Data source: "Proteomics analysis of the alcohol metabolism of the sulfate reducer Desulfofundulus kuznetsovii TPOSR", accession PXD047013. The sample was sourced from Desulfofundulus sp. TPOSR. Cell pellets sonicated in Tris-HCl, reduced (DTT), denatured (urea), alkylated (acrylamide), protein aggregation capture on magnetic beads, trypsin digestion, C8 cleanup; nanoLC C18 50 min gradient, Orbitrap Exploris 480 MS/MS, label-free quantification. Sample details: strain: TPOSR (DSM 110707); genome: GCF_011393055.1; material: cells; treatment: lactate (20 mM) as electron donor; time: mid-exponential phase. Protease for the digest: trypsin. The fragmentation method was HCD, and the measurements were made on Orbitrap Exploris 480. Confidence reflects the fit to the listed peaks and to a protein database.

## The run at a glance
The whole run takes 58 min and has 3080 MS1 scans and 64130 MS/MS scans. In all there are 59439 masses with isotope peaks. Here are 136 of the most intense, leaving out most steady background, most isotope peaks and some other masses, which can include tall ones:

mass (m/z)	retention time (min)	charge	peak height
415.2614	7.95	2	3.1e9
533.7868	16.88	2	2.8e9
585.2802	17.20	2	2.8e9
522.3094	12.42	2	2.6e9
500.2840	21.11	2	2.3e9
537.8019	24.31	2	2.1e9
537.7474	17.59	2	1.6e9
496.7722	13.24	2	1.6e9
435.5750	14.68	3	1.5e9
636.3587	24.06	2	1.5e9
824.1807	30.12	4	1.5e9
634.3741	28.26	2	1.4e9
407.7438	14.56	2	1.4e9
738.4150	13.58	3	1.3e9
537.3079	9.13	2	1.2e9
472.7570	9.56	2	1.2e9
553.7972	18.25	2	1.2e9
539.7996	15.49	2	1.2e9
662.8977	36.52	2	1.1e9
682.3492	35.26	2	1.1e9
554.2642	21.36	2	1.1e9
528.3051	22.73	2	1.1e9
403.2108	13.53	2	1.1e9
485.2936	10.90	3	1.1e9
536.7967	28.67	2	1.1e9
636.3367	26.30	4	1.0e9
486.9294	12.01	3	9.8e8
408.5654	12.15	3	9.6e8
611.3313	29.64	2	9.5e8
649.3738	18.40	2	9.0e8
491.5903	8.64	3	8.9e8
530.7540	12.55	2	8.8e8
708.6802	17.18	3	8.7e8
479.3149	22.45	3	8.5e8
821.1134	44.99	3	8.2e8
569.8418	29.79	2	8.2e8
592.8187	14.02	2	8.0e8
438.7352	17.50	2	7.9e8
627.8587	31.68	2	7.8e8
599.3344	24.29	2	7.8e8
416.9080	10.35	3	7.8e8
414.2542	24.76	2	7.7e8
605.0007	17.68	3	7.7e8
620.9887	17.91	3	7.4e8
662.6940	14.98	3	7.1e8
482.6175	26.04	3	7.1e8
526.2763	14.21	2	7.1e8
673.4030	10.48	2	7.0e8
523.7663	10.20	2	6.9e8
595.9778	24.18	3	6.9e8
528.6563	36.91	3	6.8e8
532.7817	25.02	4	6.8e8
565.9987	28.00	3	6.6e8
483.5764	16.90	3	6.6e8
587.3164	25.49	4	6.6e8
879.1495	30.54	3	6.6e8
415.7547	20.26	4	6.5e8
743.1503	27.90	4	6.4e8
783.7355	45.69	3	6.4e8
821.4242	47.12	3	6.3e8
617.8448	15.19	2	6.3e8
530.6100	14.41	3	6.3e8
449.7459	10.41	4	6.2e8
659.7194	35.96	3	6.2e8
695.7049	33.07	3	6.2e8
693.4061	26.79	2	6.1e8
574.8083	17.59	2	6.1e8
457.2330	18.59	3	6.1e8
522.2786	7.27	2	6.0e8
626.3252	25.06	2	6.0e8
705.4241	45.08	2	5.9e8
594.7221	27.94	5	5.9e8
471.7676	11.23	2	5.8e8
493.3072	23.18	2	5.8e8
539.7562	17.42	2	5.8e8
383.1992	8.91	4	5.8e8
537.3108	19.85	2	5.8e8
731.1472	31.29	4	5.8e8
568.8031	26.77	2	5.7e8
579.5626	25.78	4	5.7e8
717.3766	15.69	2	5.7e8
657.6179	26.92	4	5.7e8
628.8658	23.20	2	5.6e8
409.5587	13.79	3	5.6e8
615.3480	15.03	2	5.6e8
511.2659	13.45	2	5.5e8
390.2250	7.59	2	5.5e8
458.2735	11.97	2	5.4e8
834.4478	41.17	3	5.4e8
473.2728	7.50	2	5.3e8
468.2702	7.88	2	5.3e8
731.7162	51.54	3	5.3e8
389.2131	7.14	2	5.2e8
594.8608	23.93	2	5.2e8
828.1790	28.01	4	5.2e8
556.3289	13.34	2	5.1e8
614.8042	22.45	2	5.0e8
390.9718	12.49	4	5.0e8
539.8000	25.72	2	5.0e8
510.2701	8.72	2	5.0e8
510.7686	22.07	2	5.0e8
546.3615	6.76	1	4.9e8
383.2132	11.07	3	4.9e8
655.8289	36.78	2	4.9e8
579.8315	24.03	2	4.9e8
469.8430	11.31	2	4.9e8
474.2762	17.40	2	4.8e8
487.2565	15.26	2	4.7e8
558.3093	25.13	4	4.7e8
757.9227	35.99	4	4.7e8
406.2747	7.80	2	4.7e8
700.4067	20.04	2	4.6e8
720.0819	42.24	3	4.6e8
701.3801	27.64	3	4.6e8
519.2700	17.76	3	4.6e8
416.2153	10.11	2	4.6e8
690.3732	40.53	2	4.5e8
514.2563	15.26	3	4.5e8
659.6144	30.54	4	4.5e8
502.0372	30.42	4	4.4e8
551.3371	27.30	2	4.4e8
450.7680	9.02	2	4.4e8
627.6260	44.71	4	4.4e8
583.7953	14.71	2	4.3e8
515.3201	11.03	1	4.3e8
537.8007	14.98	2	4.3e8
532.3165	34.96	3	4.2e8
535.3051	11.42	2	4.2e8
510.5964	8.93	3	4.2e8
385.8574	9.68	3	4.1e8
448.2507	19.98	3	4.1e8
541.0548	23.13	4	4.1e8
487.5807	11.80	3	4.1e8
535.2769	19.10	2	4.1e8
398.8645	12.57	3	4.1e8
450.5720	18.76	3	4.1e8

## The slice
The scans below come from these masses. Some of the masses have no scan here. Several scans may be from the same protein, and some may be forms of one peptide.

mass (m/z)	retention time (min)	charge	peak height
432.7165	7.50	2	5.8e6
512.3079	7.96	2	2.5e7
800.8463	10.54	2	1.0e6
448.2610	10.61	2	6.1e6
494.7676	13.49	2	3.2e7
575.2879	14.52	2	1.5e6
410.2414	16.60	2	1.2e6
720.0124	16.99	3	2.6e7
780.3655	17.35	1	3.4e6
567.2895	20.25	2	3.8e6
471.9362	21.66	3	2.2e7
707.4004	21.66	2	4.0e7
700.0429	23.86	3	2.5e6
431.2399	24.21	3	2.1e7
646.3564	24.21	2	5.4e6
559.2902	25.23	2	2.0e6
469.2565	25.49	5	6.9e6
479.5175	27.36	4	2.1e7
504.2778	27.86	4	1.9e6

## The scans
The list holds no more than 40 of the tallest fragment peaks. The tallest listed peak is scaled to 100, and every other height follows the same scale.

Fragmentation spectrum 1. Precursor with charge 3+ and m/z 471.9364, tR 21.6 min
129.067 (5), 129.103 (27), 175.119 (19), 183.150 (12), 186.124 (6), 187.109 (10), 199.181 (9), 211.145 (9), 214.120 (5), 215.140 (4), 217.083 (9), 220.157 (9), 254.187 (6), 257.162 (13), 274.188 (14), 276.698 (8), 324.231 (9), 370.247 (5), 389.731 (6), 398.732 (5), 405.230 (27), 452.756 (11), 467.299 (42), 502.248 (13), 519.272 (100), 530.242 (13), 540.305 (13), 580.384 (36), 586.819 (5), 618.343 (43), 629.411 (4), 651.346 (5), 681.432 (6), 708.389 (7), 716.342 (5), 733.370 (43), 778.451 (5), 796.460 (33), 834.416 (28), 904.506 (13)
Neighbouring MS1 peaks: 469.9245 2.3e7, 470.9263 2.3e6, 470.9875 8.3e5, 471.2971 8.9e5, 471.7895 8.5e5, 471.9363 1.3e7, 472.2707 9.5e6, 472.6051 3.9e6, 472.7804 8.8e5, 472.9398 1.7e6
Annotation: 129.067 (b2), 175.119 (y1), 183.150 (internal PI-CO), 186.124 (internal GK), 211.145 (internal PI), 214.120 (internal VN), 215.140 (internal LT), 217.083 (internal TD), 257.162 (b3), 274.188 (y2), 324.231 (internal PIL), 389.731 (b8-H2O^2), 398.732 (b8^2), 405.230 (y3), 467.299 (b5), 502.248 (y4-NH3), 519.272 (y4), 540.305 (internal PILTD), 580.384 (b6), 618.343 (y5), 681.432 (b7), 716.342 (y6-NH3), 733.370 (y6), 778.451 (b8-H2O), 796.460 (b8), 834.416 (y7)
Hits:
- AGKPILTDVNMVR - confident, 99%

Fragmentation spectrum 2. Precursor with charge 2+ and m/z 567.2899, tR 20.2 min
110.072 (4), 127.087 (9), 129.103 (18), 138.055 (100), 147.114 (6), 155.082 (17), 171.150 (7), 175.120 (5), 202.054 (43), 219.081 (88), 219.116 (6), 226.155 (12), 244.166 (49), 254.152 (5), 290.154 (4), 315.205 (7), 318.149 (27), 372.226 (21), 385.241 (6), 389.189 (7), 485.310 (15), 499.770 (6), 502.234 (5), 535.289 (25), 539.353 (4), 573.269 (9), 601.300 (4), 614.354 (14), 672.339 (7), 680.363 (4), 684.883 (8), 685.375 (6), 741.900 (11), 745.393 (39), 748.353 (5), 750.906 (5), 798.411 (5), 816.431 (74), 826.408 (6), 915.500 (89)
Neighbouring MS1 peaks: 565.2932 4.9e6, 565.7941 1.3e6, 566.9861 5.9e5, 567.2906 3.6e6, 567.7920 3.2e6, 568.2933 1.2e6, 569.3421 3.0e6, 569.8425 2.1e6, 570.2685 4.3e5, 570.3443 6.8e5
Annotation: 129.103 (y1-H2O), 147.114 (y1), 155.082 (b2-CH4SO), 219.081 (b2), 226.155 (y2-H2O), 244.166 (y2), 254.152 (b3-CH4SO), 290.154 (a3), 315.205 (y3), 318.149 (b3), 372.226 (y4), 389.189 (b4), 485.310 (y5), 535.289 (precursor-CH4SO^2), 614.354 (y6), 745.393 (y7), 816.431 (y8), 915.500 (y9)
Hits:
- AM[Oxidation]VAMELGAPK - confident, 99%

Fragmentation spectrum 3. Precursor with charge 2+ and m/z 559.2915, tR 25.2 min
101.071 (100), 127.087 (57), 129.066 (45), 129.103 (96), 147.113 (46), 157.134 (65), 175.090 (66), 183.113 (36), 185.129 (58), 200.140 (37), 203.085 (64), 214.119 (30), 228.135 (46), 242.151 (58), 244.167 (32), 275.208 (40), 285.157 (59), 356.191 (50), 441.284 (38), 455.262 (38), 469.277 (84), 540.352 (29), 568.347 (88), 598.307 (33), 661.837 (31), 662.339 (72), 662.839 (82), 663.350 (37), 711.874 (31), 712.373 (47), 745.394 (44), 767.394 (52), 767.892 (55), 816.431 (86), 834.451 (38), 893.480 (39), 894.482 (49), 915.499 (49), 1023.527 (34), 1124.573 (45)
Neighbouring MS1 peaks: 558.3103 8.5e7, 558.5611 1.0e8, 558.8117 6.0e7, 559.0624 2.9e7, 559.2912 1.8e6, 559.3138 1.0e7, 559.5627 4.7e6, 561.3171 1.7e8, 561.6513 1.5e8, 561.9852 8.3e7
Against scan 2, this peptide measures about 16.00 Da lighter. The peaks in common include that scan's y1, y2, y7, y8 and y9. Shifted by that mass: scan 2's b2 to 203.085.
Annotation: 129.103 (y1-H2O), 147.113 (y1), 175.090 (a2), 203.085 (b2), 244.167 (y2), 745.394 (y7), 816.431 (y8), 915.499 (y9)
Hits:
- AMVAMELGAPK - confident, 99%
Probably co-isolated: LAGGVAVIQVGAATETEMKEKK [z=4] - 185.129 (b2), 242.151 (b3), 275.208 (y2), 469.277 (b6), 568.347 (b7), 893.480 (y7)

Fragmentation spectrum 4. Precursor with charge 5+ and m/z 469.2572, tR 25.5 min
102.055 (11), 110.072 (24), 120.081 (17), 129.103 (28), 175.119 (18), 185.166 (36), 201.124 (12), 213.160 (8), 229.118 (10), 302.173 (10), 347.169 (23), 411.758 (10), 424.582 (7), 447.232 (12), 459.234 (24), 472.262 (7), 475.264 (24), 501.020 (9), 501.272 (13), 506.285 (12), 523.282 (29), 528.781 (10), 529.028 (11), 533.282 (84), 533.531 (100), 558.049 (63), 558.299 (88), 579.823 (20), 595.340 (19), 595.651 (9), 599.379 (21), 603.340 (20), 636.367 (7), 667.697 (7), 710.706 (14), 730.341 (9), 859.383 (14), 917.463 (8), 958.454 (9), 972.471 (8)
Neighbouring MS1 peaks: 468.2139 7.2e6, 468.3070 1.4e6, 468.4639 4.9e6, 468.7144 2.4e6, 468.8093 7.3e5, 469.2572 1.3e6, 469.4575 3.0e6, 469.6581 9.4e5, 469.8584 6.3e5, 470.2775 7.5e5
Annotation: 102.055 (imm(E)), 110.072 (imm(H)), 120.081 (imm(F)), 175.119 (y1), 185.166 (a2), 213.160 (b2), 347.169 (y3), 424.582 (y11^3), 459.234 (y8^2), 475.264 (y4), 523.282 (y9^2), 579.823 (y10^2), 636.367 (y11^2), 667.697 (y17^3), 710.706 (y18^3), 917.463 (y8)
Hits:
- LVEDRLSEELLKGTFHKGDR - probable, 90%

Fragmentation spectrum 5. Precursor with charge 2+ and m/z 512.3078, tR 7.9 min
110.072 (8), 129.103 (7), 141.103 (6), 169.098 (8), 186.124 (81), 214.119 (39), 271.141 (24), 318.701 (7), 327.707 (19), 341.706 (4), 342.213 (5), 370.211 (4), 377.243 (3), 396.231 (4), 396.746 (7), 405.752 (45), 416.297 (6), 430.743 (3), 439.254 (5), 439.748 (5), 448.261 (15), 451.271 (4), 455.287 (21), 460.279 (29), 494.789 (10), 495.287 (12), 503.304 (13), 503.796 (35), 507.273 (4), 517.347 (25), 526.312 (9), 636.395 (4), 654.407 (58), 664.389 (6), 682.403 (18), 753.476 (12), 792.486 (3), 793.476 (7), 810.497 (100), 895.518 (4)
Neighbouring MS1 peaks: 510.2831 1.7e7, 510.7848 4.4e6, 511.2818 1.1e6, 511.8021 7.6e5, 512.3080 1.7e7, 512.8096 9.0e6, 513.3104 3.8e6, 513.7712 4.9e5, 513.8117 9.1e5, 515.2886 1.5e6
Annotation: 110.072 (imm(H)), 129.103 (y1-H2O), 186.124 (a2), 214.119 (b2), 271.141 (b3), 318.701 (y5-H2O^2), 327.707 (y5^2), 342.213 (a4), 370.211 (b4), 377.243 (y6^2), 396.746 (y7-H2O^2), 405.752 (y7^2), 416.297 (y3), 430.743 (b8-NH3^2), 439.254 (b8^2), 451.271 (internal VHTL), 455.287 (y8^2), 503.304 (precursor-H2O^2), 503.796 (precursor-NH3^2), 507.273 (b5), 517.347 (y4), 636.395 (y5-H2O), 654.407 (y5), 753.476 (y6), 792.486 (y7-H2O), 793.476 (y7-NH3), 810.497 (y7)
Hits:
- NVGVHTLRK - confident, 99%

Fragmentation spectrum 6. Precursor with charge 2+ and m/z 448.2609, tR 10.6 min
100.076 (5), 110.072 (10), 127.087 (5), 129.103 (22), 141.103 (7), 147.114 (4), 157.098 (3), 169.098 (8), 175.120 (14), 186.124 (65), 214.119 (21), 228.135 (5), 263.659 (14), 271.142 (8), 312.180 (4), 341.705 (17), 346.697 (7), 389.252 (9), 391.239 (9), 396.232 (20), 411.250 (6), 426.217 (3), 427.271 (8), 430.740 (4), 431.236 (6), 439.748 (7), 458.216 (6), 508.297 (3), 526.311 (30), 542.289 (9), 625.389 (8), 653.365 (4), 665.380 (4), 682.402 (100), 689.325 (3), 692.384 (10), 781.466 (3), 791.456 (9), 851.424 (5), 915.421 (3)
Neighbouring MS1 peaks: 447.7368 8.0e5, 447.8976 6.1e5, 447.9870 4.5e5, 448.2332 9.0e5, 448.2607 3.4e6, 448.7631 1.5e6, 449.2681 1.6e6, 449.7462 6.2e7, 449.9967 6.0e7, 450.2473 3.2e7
Relative to scan 5, this peptide measures about 128.09 Da lighter. Recurring here: that scan's b2 and b3. Shifted by that mass, divided by the ion's charge: scan 5's y4 to 389.252 (y3 here), y5 to 526.311 (y4 here), y5^2 to 263.659 (y4^2 here), y7 to 682.402 (y6 here), y7^2 to 341.705 (y6^2 here).
Annotation: 110.072 (imm(H)), 129.103 (internal VG-CO), 157.098 (internal VG), 175.120 (y1), 186.124 (a2), 214.119 (b2), 263.659 (y4^2), 271.142 (b3), 341.705 (y6^2), 389.252 (y3), 391.239 (y7^2), 439.748 (precursor-NH3^2), 508.297 (y4-H2O), 526.311 (y4), 665.380 (y6-NH3), 682.402 (y6), 781.466 (y7)
Hits:
- NVGVHTLR - confident, 99%

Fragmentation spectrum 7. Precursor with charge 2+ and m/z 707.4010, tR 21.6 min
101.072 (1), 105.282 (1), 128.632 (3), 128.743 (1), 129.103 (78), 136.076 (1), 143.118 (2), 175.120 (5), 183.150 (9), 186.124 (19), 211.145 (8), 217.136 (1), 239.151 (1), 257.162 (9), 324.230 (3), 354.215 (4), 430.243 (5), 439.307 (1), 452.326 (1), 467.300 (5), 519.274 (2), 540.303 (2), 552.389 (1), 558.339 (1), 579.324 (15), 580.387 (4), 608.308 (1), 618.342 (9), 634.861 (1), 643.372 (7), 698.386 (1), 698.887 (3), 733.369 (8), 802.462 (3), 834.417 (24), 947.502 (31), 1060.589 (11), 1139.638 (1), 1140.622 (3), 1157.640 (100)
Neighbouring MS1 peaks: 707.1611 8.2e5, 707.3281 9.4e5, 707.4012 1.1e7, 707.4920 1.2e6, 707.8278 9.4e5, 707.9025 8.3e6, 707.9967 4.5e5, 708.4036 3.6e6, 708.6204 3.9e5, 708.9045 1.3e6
Same neutral mass as scan 1, at another charge and at about the same time. The peaks in common include that scan's b3, b5, b6, y1, y4, y5, y6 and y7.
Annotation: 101.072 (a2), 175.120 (y1), 183.150 (internal PI-CO), 186.124 (internal GK), 211.145 (internal PI), 239.151 (b3-H2O), 257.162 (b3), 324.230 (internal PIL), 354.215 (b4), 439.307 (a5), 452.326 (internal KPIL), 467.300 (b5), 519.274 (y4), 540.303 (internal PILTD), 552.389 (a6), 579.324 (y10^2), 580.387 (b6), 618.342 (y5), 634.861 (y11-NH3^2), 643.372 (y11^2), 698.887 (precursor-NH3^2), 733.369 (y6), 834.417 (y7), 947.502 (y8), 1060.589 (y9), 1139.638 (y10-H2O), 1140.622 (b11), 1157.640 (y10)
Hits:
- AGKPILTDVNMVR - confident, 99%

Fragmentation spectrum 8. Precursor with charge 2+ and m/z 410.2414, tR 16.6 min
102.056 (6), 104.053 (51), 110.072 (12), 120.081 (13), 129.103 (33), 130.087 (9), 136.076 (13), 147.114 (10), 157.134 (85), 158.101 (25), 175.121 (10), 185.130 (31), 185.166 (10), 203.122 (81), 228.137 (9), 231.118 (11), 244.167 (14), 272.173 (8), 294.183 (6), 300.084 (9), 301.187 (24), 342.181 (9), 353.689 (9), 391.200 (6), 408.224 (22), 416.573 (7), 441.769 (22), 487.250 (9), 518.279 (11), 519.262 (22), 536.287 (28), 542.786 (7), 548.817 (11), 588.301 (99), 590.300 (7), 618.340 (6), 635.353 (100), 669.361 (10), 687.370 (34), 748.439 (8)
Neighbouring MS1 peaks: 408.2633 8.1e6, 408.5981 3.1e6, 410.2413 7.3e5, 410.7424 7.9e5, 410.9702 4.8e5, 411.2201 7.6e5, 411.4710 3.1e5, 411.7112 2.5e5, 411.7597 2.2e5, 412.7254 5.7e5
Annotation: 120.081 (imm(F)), 129.103 (y1-H2O), 130.087 (y1-NH3), 147.114 (y1), 157.134 (a2), 185.130 (b2), 294.183 (y2), 342.181 (internal VQN), 391.200 (y3-NH3), 408.224 (y3), 518.279 (y4-H2O), 519.262 (y4-NH3), 536.287 (y4), 635.353 (y5), 748.439 (y6)
Hits:
- ALVQNFK - confident, 99%

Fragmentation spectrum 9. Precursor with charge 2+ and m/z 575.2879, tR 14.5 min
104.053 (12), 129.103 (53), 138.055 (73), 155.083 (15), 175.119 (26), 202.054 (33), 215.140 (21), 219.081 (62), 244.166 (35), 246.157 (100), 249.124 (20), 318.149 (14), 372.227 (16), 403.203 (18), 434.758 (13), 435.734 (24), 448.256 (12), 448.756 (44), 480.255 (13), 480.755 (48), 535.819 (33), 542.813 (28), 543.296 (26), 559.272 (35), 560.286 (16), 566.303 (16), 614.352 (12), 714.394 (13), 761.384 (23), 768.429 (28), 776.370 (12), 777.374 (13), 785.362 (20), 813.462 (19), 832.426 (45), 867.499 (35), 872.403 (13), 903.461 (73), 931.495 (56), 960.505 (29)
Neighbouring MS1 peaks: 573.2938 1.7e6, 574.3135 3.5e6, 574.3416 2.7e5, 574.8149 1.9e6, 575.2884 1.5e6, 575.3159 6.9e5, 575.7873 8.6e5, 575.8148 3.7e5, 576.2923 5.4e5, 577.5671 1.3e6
Relative to scan 2, this peptide measures about 16.00 Da heavier. Recurring here: scan 2's b2, b3, y2, y4 and y6. Shifted by that mass: scan 2's y7 to 761.384, y8 to 832.426, y9 to 931.495.
Annotation: 104.053 (imm(M)), 129.103 (y1-H2O), 155.083 (b2-CH4SO), 219.081 (b2), 244.166 (y2), 318.149 (b3), 372.227 (y4), 614.352 (y6), 761.384 (y7), 768.429 (y8-CH4SO), 832.426 (y8), 867.499 (y9-CH4SO), 931.495 (y9)
Hits:
- AM[Oxidation]VAM[Oxidation]ELGAPK - confident, 99%

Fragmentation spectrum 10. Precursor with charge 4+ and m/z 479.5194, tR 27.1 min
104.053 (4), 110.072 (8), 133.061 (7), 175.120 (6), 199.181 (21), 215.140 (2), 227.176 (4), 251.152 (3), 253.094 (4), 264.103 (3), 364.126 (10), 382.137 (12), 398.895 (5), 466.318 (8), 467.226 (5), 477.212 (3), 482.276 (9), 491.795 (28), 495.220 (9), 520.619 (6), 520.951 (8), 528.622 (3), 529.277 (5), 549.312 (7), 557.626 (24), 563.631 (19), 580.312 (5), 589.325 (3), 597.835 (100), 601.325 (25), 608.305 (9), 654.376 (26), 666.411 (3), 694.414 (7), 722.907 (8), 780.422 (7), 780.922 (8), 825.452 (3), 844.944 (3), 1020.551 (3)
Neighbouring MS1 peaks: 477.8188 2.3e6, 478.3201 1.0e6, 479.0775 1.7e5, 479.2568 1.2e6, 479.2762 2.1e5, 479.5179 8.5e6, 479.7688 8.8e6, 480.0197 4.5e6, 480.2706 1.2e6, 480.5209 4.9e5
Annotation: 110.072 (imm(H)), 175.120 (y1), 199.181 (a2), 227.176 (b2), 251.152 (internal HL), 253.094 (internal DH), 364.126 (internal EDH-H2O), 382.137 (internal EDH), 398.895 (y11^3), 482.276 (y13^3), 491.795 (y9^2), 495.220 (internal IEDH), 520.619 (y14^3), 520.951 (y14^3 13C), 529.277 (y5), 549.312 (y10^2), 563.631 (y15^3), 580.312 (a5), 589.325 (y11-NH3^2), 597.835 (y11^2), 601.325 (y16^3), 608.305 (b5), 654.376 (y12^2), 722.907 (y13^2), 780.422 (y14^2), 780.922 (y14^2 13C), 844.944 (y15^2)
Hits:
- IIEDHLPDLARLPAGER - confident, 99%

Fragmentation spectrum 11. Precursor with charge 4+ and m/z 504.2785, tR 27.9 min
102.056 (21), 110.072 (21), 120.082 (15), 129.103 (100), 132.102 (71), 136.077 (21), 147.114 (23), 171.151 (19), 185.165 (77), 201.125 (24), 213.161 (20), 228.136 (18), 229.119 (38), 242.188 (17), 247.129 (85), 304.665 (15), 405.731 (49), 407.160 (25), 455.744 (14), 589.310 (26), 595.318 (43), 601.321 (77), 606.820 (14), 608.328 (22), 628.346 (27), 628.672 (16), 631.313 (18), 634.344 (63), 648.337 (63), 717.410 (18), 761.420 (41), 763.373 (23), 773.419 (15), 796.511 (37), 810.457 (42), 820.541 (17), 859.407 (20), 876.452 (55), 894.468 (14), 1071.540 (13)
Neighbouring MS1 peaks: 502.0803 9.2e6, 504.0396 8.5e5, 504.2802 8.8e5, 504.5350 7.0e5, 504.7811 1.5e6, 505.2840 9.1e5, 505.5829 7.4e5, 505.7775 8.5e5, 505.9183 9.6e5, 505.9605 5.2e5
Compared with scan 4, the neutral mass is about 328.16 Da lighter. Shared peaks include scan 4's b2. Moved by the same mass, divided by the ion's charge: that scan's y8 to 589.310 (y5 here), y18^3 to 601.321 (y15^3 here).
Annotation: 102.056 (imm(E)), 110.072 (imm(H)), 120.082 (imm(F)), 129.103 (y1-H2O), 147.114 (y1), 185.165 (a2), 213.161 (b2), 589.310 (y5), 595.318 (b5-H2O), 601.321 (y15^3), 634.344 (y16^3), 717.410 (y6), 1071.540 (b9)
Hits:
- LVEDRLSEELLKGTFHK - probable, 90%

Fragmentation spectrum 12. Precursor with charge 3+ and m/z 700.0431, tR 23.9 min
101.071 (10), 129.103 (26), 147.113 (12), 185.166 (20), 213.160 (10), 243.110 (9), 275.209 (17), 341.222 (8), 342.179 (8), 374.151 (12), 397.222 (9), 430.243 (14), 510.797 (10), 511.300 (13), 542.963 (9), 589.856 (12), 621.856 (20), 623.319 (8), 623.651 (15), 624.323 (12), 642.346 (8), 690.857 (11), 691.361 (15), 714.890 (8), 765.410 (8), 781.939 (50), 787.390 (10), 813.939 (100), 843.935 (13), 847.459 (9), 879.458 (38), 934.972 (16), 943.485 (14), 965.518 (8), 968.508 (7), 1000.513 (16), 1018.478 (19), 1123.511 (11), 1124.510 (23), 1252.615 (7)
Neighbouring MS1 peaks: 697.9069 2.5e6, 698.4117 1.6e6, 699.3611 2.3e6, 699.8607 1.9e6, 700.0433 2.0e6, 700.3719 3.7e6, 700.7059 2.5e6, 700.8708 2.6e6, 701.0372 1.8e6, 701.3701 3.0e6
Annotation: 101.071 (imm(Q)), 185.166 (a2), 213.160 (b2), 341.222 (b3), 430.243 (y4), 624.323 (y6), 787.390 (y14^2), 843.935 (y15^2), 879.458 (y16^2), 934.972 (y17-NH3^2), 943.485 (y17^2), 965.518 (y9)
Hits:
- VLQAIENEHVDIIGHPTGR - probable, 90%

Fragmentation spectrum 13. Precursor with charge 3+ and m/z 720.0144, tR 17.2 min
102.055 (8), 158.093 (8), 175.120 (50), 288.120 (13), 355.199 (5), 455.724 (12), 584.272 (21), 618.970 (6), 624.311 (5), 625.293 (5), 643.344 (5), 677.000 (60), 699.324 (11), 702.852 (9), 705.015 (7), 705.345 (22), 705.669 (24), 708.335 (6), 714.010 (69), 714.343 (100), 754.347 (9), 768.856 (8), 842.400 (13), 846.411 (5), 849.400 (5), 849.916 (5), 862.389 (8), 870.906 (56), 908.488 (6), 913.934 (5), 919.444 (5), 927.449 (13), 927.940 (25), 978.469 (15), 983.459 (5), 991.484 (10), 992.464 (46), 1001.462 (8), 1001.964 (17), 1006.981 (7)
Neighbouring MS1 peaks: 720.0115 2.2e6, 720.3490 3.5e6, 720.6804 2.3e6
Annotation: 102.055 (a1), 158.093 (y1-NH3), 175.120 (y1), 288.120 (b3), 624.311 (y15^3), 677.000 (y17^3), 699.324 (y11^2), 702.852 (b12^2), 714.010 (precursor-H2O^3), 714.343 (precursor-NH3^3), 754.347 (y6), 768.856 (y12-NH3^2), 842.400 (y13-NH3^2), 846.411 (b15^2), 870.906 (y14-NH3^2), 927.449 (y15-NH3^2), 927.940 (b16^2), 983.459 (b17-H2O^2), 992.464 (b17^2)
Hits:
- EGTLGFRT[Formyl]EQEKEASYER - unlikely, 30%
- EGTLGFRTEQEK[Formyl]EASYER - unlikely, 10%
- EGTLGFRTEQEKEAS[Formyl]YER - unlikely, 10%
- another sequence or form - possible, 50%

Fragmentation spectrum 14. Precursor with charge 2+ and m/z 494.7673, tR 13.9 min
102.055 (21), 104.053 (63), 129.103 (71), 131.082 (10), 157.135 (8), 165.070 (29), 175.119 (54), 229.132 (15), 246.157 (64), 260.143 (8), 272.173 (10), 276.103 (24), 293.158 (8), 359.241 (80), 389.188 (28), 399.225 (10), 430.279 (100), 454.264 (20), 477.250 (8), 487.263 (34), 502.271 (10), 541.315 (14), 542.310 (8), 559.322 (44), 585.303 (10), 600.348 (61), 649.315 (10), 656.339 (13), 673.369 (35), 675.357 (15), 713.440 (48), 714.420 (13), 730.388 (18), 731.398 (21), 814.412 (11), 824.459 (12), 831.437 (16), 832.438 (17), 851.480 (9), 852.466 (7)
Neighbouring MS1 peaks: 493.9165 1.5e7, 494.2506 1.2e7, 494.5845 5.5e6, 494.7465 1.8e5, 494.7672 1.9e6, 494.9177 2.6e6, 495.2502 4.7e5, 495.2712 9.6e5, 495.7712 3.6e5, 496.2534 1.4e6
Annotation: 104.053 (imm(M)), 175.119 (y1), 272.173 (y2), 276.103 (b2), 389.188 (b3), 487.263 (y4), 502.271 (b4), 585.303 (b5-H2O), 600.348 (y5), 713.440 (y6), 814.412 (b7), 824.459 (y7-NH3)
Hits:
- M[Oxidation]QLITNPR - confident, 99%
Probably co-isolated: MKELM[Oxidation]TGNEAIAR [z=3] - 246.157 (y2), 260.143 (b2), 359.241 (y3), 430.279 (y4), 559.322 (y5), 673.369 (y6), 730.388 (y7), 831.437 (y8)

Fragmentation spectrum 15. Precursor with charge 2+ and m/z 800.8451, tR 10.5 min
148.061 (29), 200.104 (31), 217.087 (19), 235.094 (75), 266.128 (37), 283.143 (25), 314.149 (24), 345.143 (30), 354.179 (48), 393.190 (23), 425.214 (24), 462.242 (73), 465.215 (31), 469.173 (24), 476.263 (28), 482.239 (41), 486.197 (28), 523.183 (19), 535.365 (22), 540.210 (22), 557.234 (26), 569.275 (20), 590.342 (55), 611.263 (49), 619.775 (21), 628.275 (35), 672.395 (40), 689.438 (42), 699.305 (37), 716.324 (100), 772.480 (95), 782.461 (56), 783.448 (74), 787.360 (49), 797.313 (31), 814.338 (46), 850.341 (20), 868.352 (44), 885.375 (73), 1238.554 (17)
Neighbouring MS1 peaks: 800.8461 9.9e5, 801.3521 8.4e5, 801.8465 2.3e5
Annotation: 148.061 (y1), 200.104 (internal QA), 235.094 (y2), 283.143 (internal PAN), 314.149 (internal NQA), 345.143 (y3-H2O), 354.179 (internal APAN), 469.173 (b5-NH3), 482.239 (internal PANAQ), 486.197 (b5), 540.210 (b6-NH3), 557.234 (b6), 569.275 (internal PANAQS), 628.275 (b7), 699.305 (y7-NH3), 716.324 (y7), 787.360 (y8), 797.313 (b9-NH3), 814.338 (b9), 868.352 (b10-NH3), 885.375 (b10), 1238.554 (b14)
Hits:
- AGDNQAAGEAPANAQSE - confident, 99%

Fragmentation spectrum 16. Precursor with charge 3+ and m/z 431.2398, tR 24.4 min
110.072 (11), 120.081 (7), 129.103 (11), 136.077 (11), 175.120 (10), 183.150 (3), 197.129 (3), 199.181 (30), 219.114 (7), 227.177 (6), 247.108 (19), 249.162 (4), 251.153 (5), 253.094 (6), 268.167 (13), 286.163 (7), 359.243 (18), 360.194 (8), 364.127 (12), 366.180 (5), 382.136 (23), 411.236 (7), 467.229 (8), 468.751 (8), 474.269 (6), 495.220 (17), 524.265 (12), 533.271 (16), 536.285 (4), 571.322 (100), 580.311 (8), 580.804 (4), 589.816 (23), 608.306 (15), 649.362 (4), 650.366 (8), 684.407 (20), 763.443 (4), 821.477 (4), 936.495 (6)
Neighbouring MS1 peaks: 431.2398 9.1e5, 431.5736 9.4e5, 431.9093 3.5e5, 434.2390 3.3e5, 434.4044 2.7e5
Relative to scan 10, this peptide measures about 623.35 Da lighter. Shared peaks include scan 10's b2, b5 and y1. Moved by the same mass, divided by the ion's charge: scan 10's y11^2 to 286.163 (y5^2 here), y13^2 to 411.236 (y7^2 here), y14^2 to 468.751 (y8^2 here), y15^2 to 533.271 (y9^2 here).
Annotation: 110.072 (imm(H)), 175.120 (y1), 199.181 (a2), 227.177 (b2), 251.153 (internal HL), 253.094 (internal DH), 286.163 (y5^2), 359.243 (y3), 364.127 (internal EDH-H2O), 366.180 (internal DHL), 382.136 (internal EDH), 411.236 (y7^2), 468.751 (y8^2), 474.269 (y4), 495.220 (internal IEDH), 524.265 (y9-H2O^2), 533.271 (y9^2), 571.322 (y5), 580.311 (a5), 580.804 (y10-H2O^2), 589.816 (y10^2), 608.306 (b5), 684.407 (y6), 821.477 (y7), 936.495 (y8)
Hits:
- IIEDHLPDLAR - confident, 99%

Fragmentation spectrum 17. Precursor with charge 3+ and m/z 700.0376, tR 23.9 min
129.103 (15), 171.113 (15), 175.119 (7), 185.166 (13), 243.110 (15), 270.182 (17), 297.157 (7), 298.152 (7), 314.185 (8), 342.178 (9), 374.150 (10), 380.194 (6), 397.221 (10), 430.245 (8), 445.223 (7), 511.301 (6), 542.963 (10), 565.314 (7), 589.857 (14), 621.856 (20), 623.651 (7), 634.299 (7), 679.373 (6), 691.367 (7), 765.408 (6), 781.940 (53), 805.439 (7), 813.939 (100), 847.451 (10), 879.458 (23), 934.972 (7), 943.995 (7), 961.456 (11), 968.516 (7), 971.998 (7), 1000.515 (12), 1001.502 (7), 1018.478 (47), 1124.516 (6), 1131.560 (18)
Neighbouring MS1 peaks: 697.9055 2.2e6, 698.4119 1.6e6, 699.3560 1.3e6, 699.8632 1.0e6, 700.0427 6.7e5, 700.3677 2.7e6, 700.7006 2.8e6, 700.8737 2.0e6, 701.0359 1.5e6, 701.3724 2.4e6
Annotation: 175.119 (y1), 185.166 (a2), 430.245 (y4), 879.458 (y16^2), 934.972 (y17-NH3^2)
Hits:
- VLQAIENEHVDIIGHPTGR - possible, 60%
- VGGGAMPTADLPSMAVTLRPR via the M+1 peak - unlikely, 10%
- another sequence or form - unlikely, 30%
Probably co-isolated: VAVLGGGNVAMDAAR [z=2] - 171.113 (b2), 270.182 (b3), 634.299 (y6), 961.456 (y10), 1018.478 (y11), 1131.560 (y12)

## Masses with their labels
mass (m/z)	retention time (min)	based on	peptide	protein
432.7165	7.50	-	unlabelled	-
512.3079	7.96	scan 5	NVGVHTLRK	ATP-dependent Clp protease ATP-binding subunit ClpC (A0A1M6JZ95)
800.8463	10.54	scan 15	AGDNQAAGEAPANAQSE	ATP-dependent Clp protease ATP-binding subunit ClpC (A0A1M6JZ95)
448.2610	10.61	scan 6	NVGVHTLR	ATP-dependent Clp protease ATP-binding subunit ClpC (A0A1M6JZ95)
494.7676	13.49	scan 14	M[Oxidation]QLITNPR	Precorrin-8X methylmutase /cobalt-precorrin 8 methylmutase (A0A1M6DKG9)
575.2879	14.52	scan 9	AM[Oxidation]VAM[Oxidation]ELGAPK	Precorrin-8X methylmutase /cobalt-precorrin 8 methylmutase (A0A1M6DKG9)
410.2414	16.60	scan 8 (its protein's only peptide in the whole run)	ALVQNFK	Uncharacterized protein (A0A1M6J164) (rests on one peptide)
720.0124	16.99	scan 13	EGTLGFRT[Formyl]EQEKEASYER (only a guess)	ATP-dependent Clp protease ATP-binding subunit ClpC (A0A1M6JZ95), if the peptide is right
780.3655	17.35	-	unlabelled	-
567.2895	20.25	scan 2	AM[Oxidation]VAMELGAPK	Precorrin-8X methylmutase /cobalt-precorrin 8 methylmutase (A0A1M6DKG9)
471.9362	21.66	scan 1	AGKPILTDVNMVR	Precorrin-8X methylmutase /cobalt-precorrin 8 methylmutase (A0A1M6DKG9)
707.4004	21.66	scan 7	AGKPILTDVNMVR	Precorrin-8X methylmutase /cobalt-precorrin 8 methylmutase (A0A1M6DKG9)
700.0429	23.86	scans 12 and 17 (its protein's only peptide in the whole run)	VLQAIENEHVDIIGHPTGR	DNA-directed DNA polymerase (A0A1M6F6J7) (rests on one peptide)
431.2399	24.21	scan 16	IIEDHLPDLAR	Precorrin-8X methylmutase /cobalt-precorrin 8 methylmutase (A0A1M6DKG9)
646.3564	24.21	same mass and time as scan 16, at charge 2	IIEDHLPDLAR	Precorrin-8X methylmutase /cobalt-precorrin 8 methylmutase (A0A1M6DKG9)
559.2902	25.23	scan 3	AMVAMELGAPK	Precorrin-8X methylmutase /cobalt-precorrin 8 methylmutase (A0A1M6DKG9)
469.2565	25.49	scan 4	LVEDRLSEELLKGTFHKGDR	ATP-dependent Clp protease ATP-binding subunit ClpC (A0A1M6JZ95)
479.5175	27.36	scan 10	IIEDHLPDLARLPAGER	Precorrin-8X methylmutase /cobalt-precorrin 8 methylmutase (A0A1M6DKG9)
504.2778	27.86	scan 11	LVEDRLSEELLKGTFHK	ATP-dependent Clp protease ATP-binding subunit ClpC (A0A1M6JZ95)

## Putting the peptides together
- Scans 1, 2, 3, 7, 9, 10, 14 and 16: 5 peptides of Precorrin-8X methylmutase /cobalt-precorrin 8 methylmutase (SAMN02745219_00947, A0A1M6DKG9, Desulfofundulus thermosubterraneus). These scans cover residues 1-8, 17-33, 68-80 and 116-126 of its 206 residues.
- Scans 4, 5, 6, 11 and 15: 5 peptides of ATP-dependent Clp protease ATP-binding subunit ClpC (SAMN02745219_02750, A0A1M6JZ95, Desulfofundulus thermosubterraneus). These scans cover residues 664-672, 778-797 and 812-828 of its 828 residues. Scan 13 may belong here too.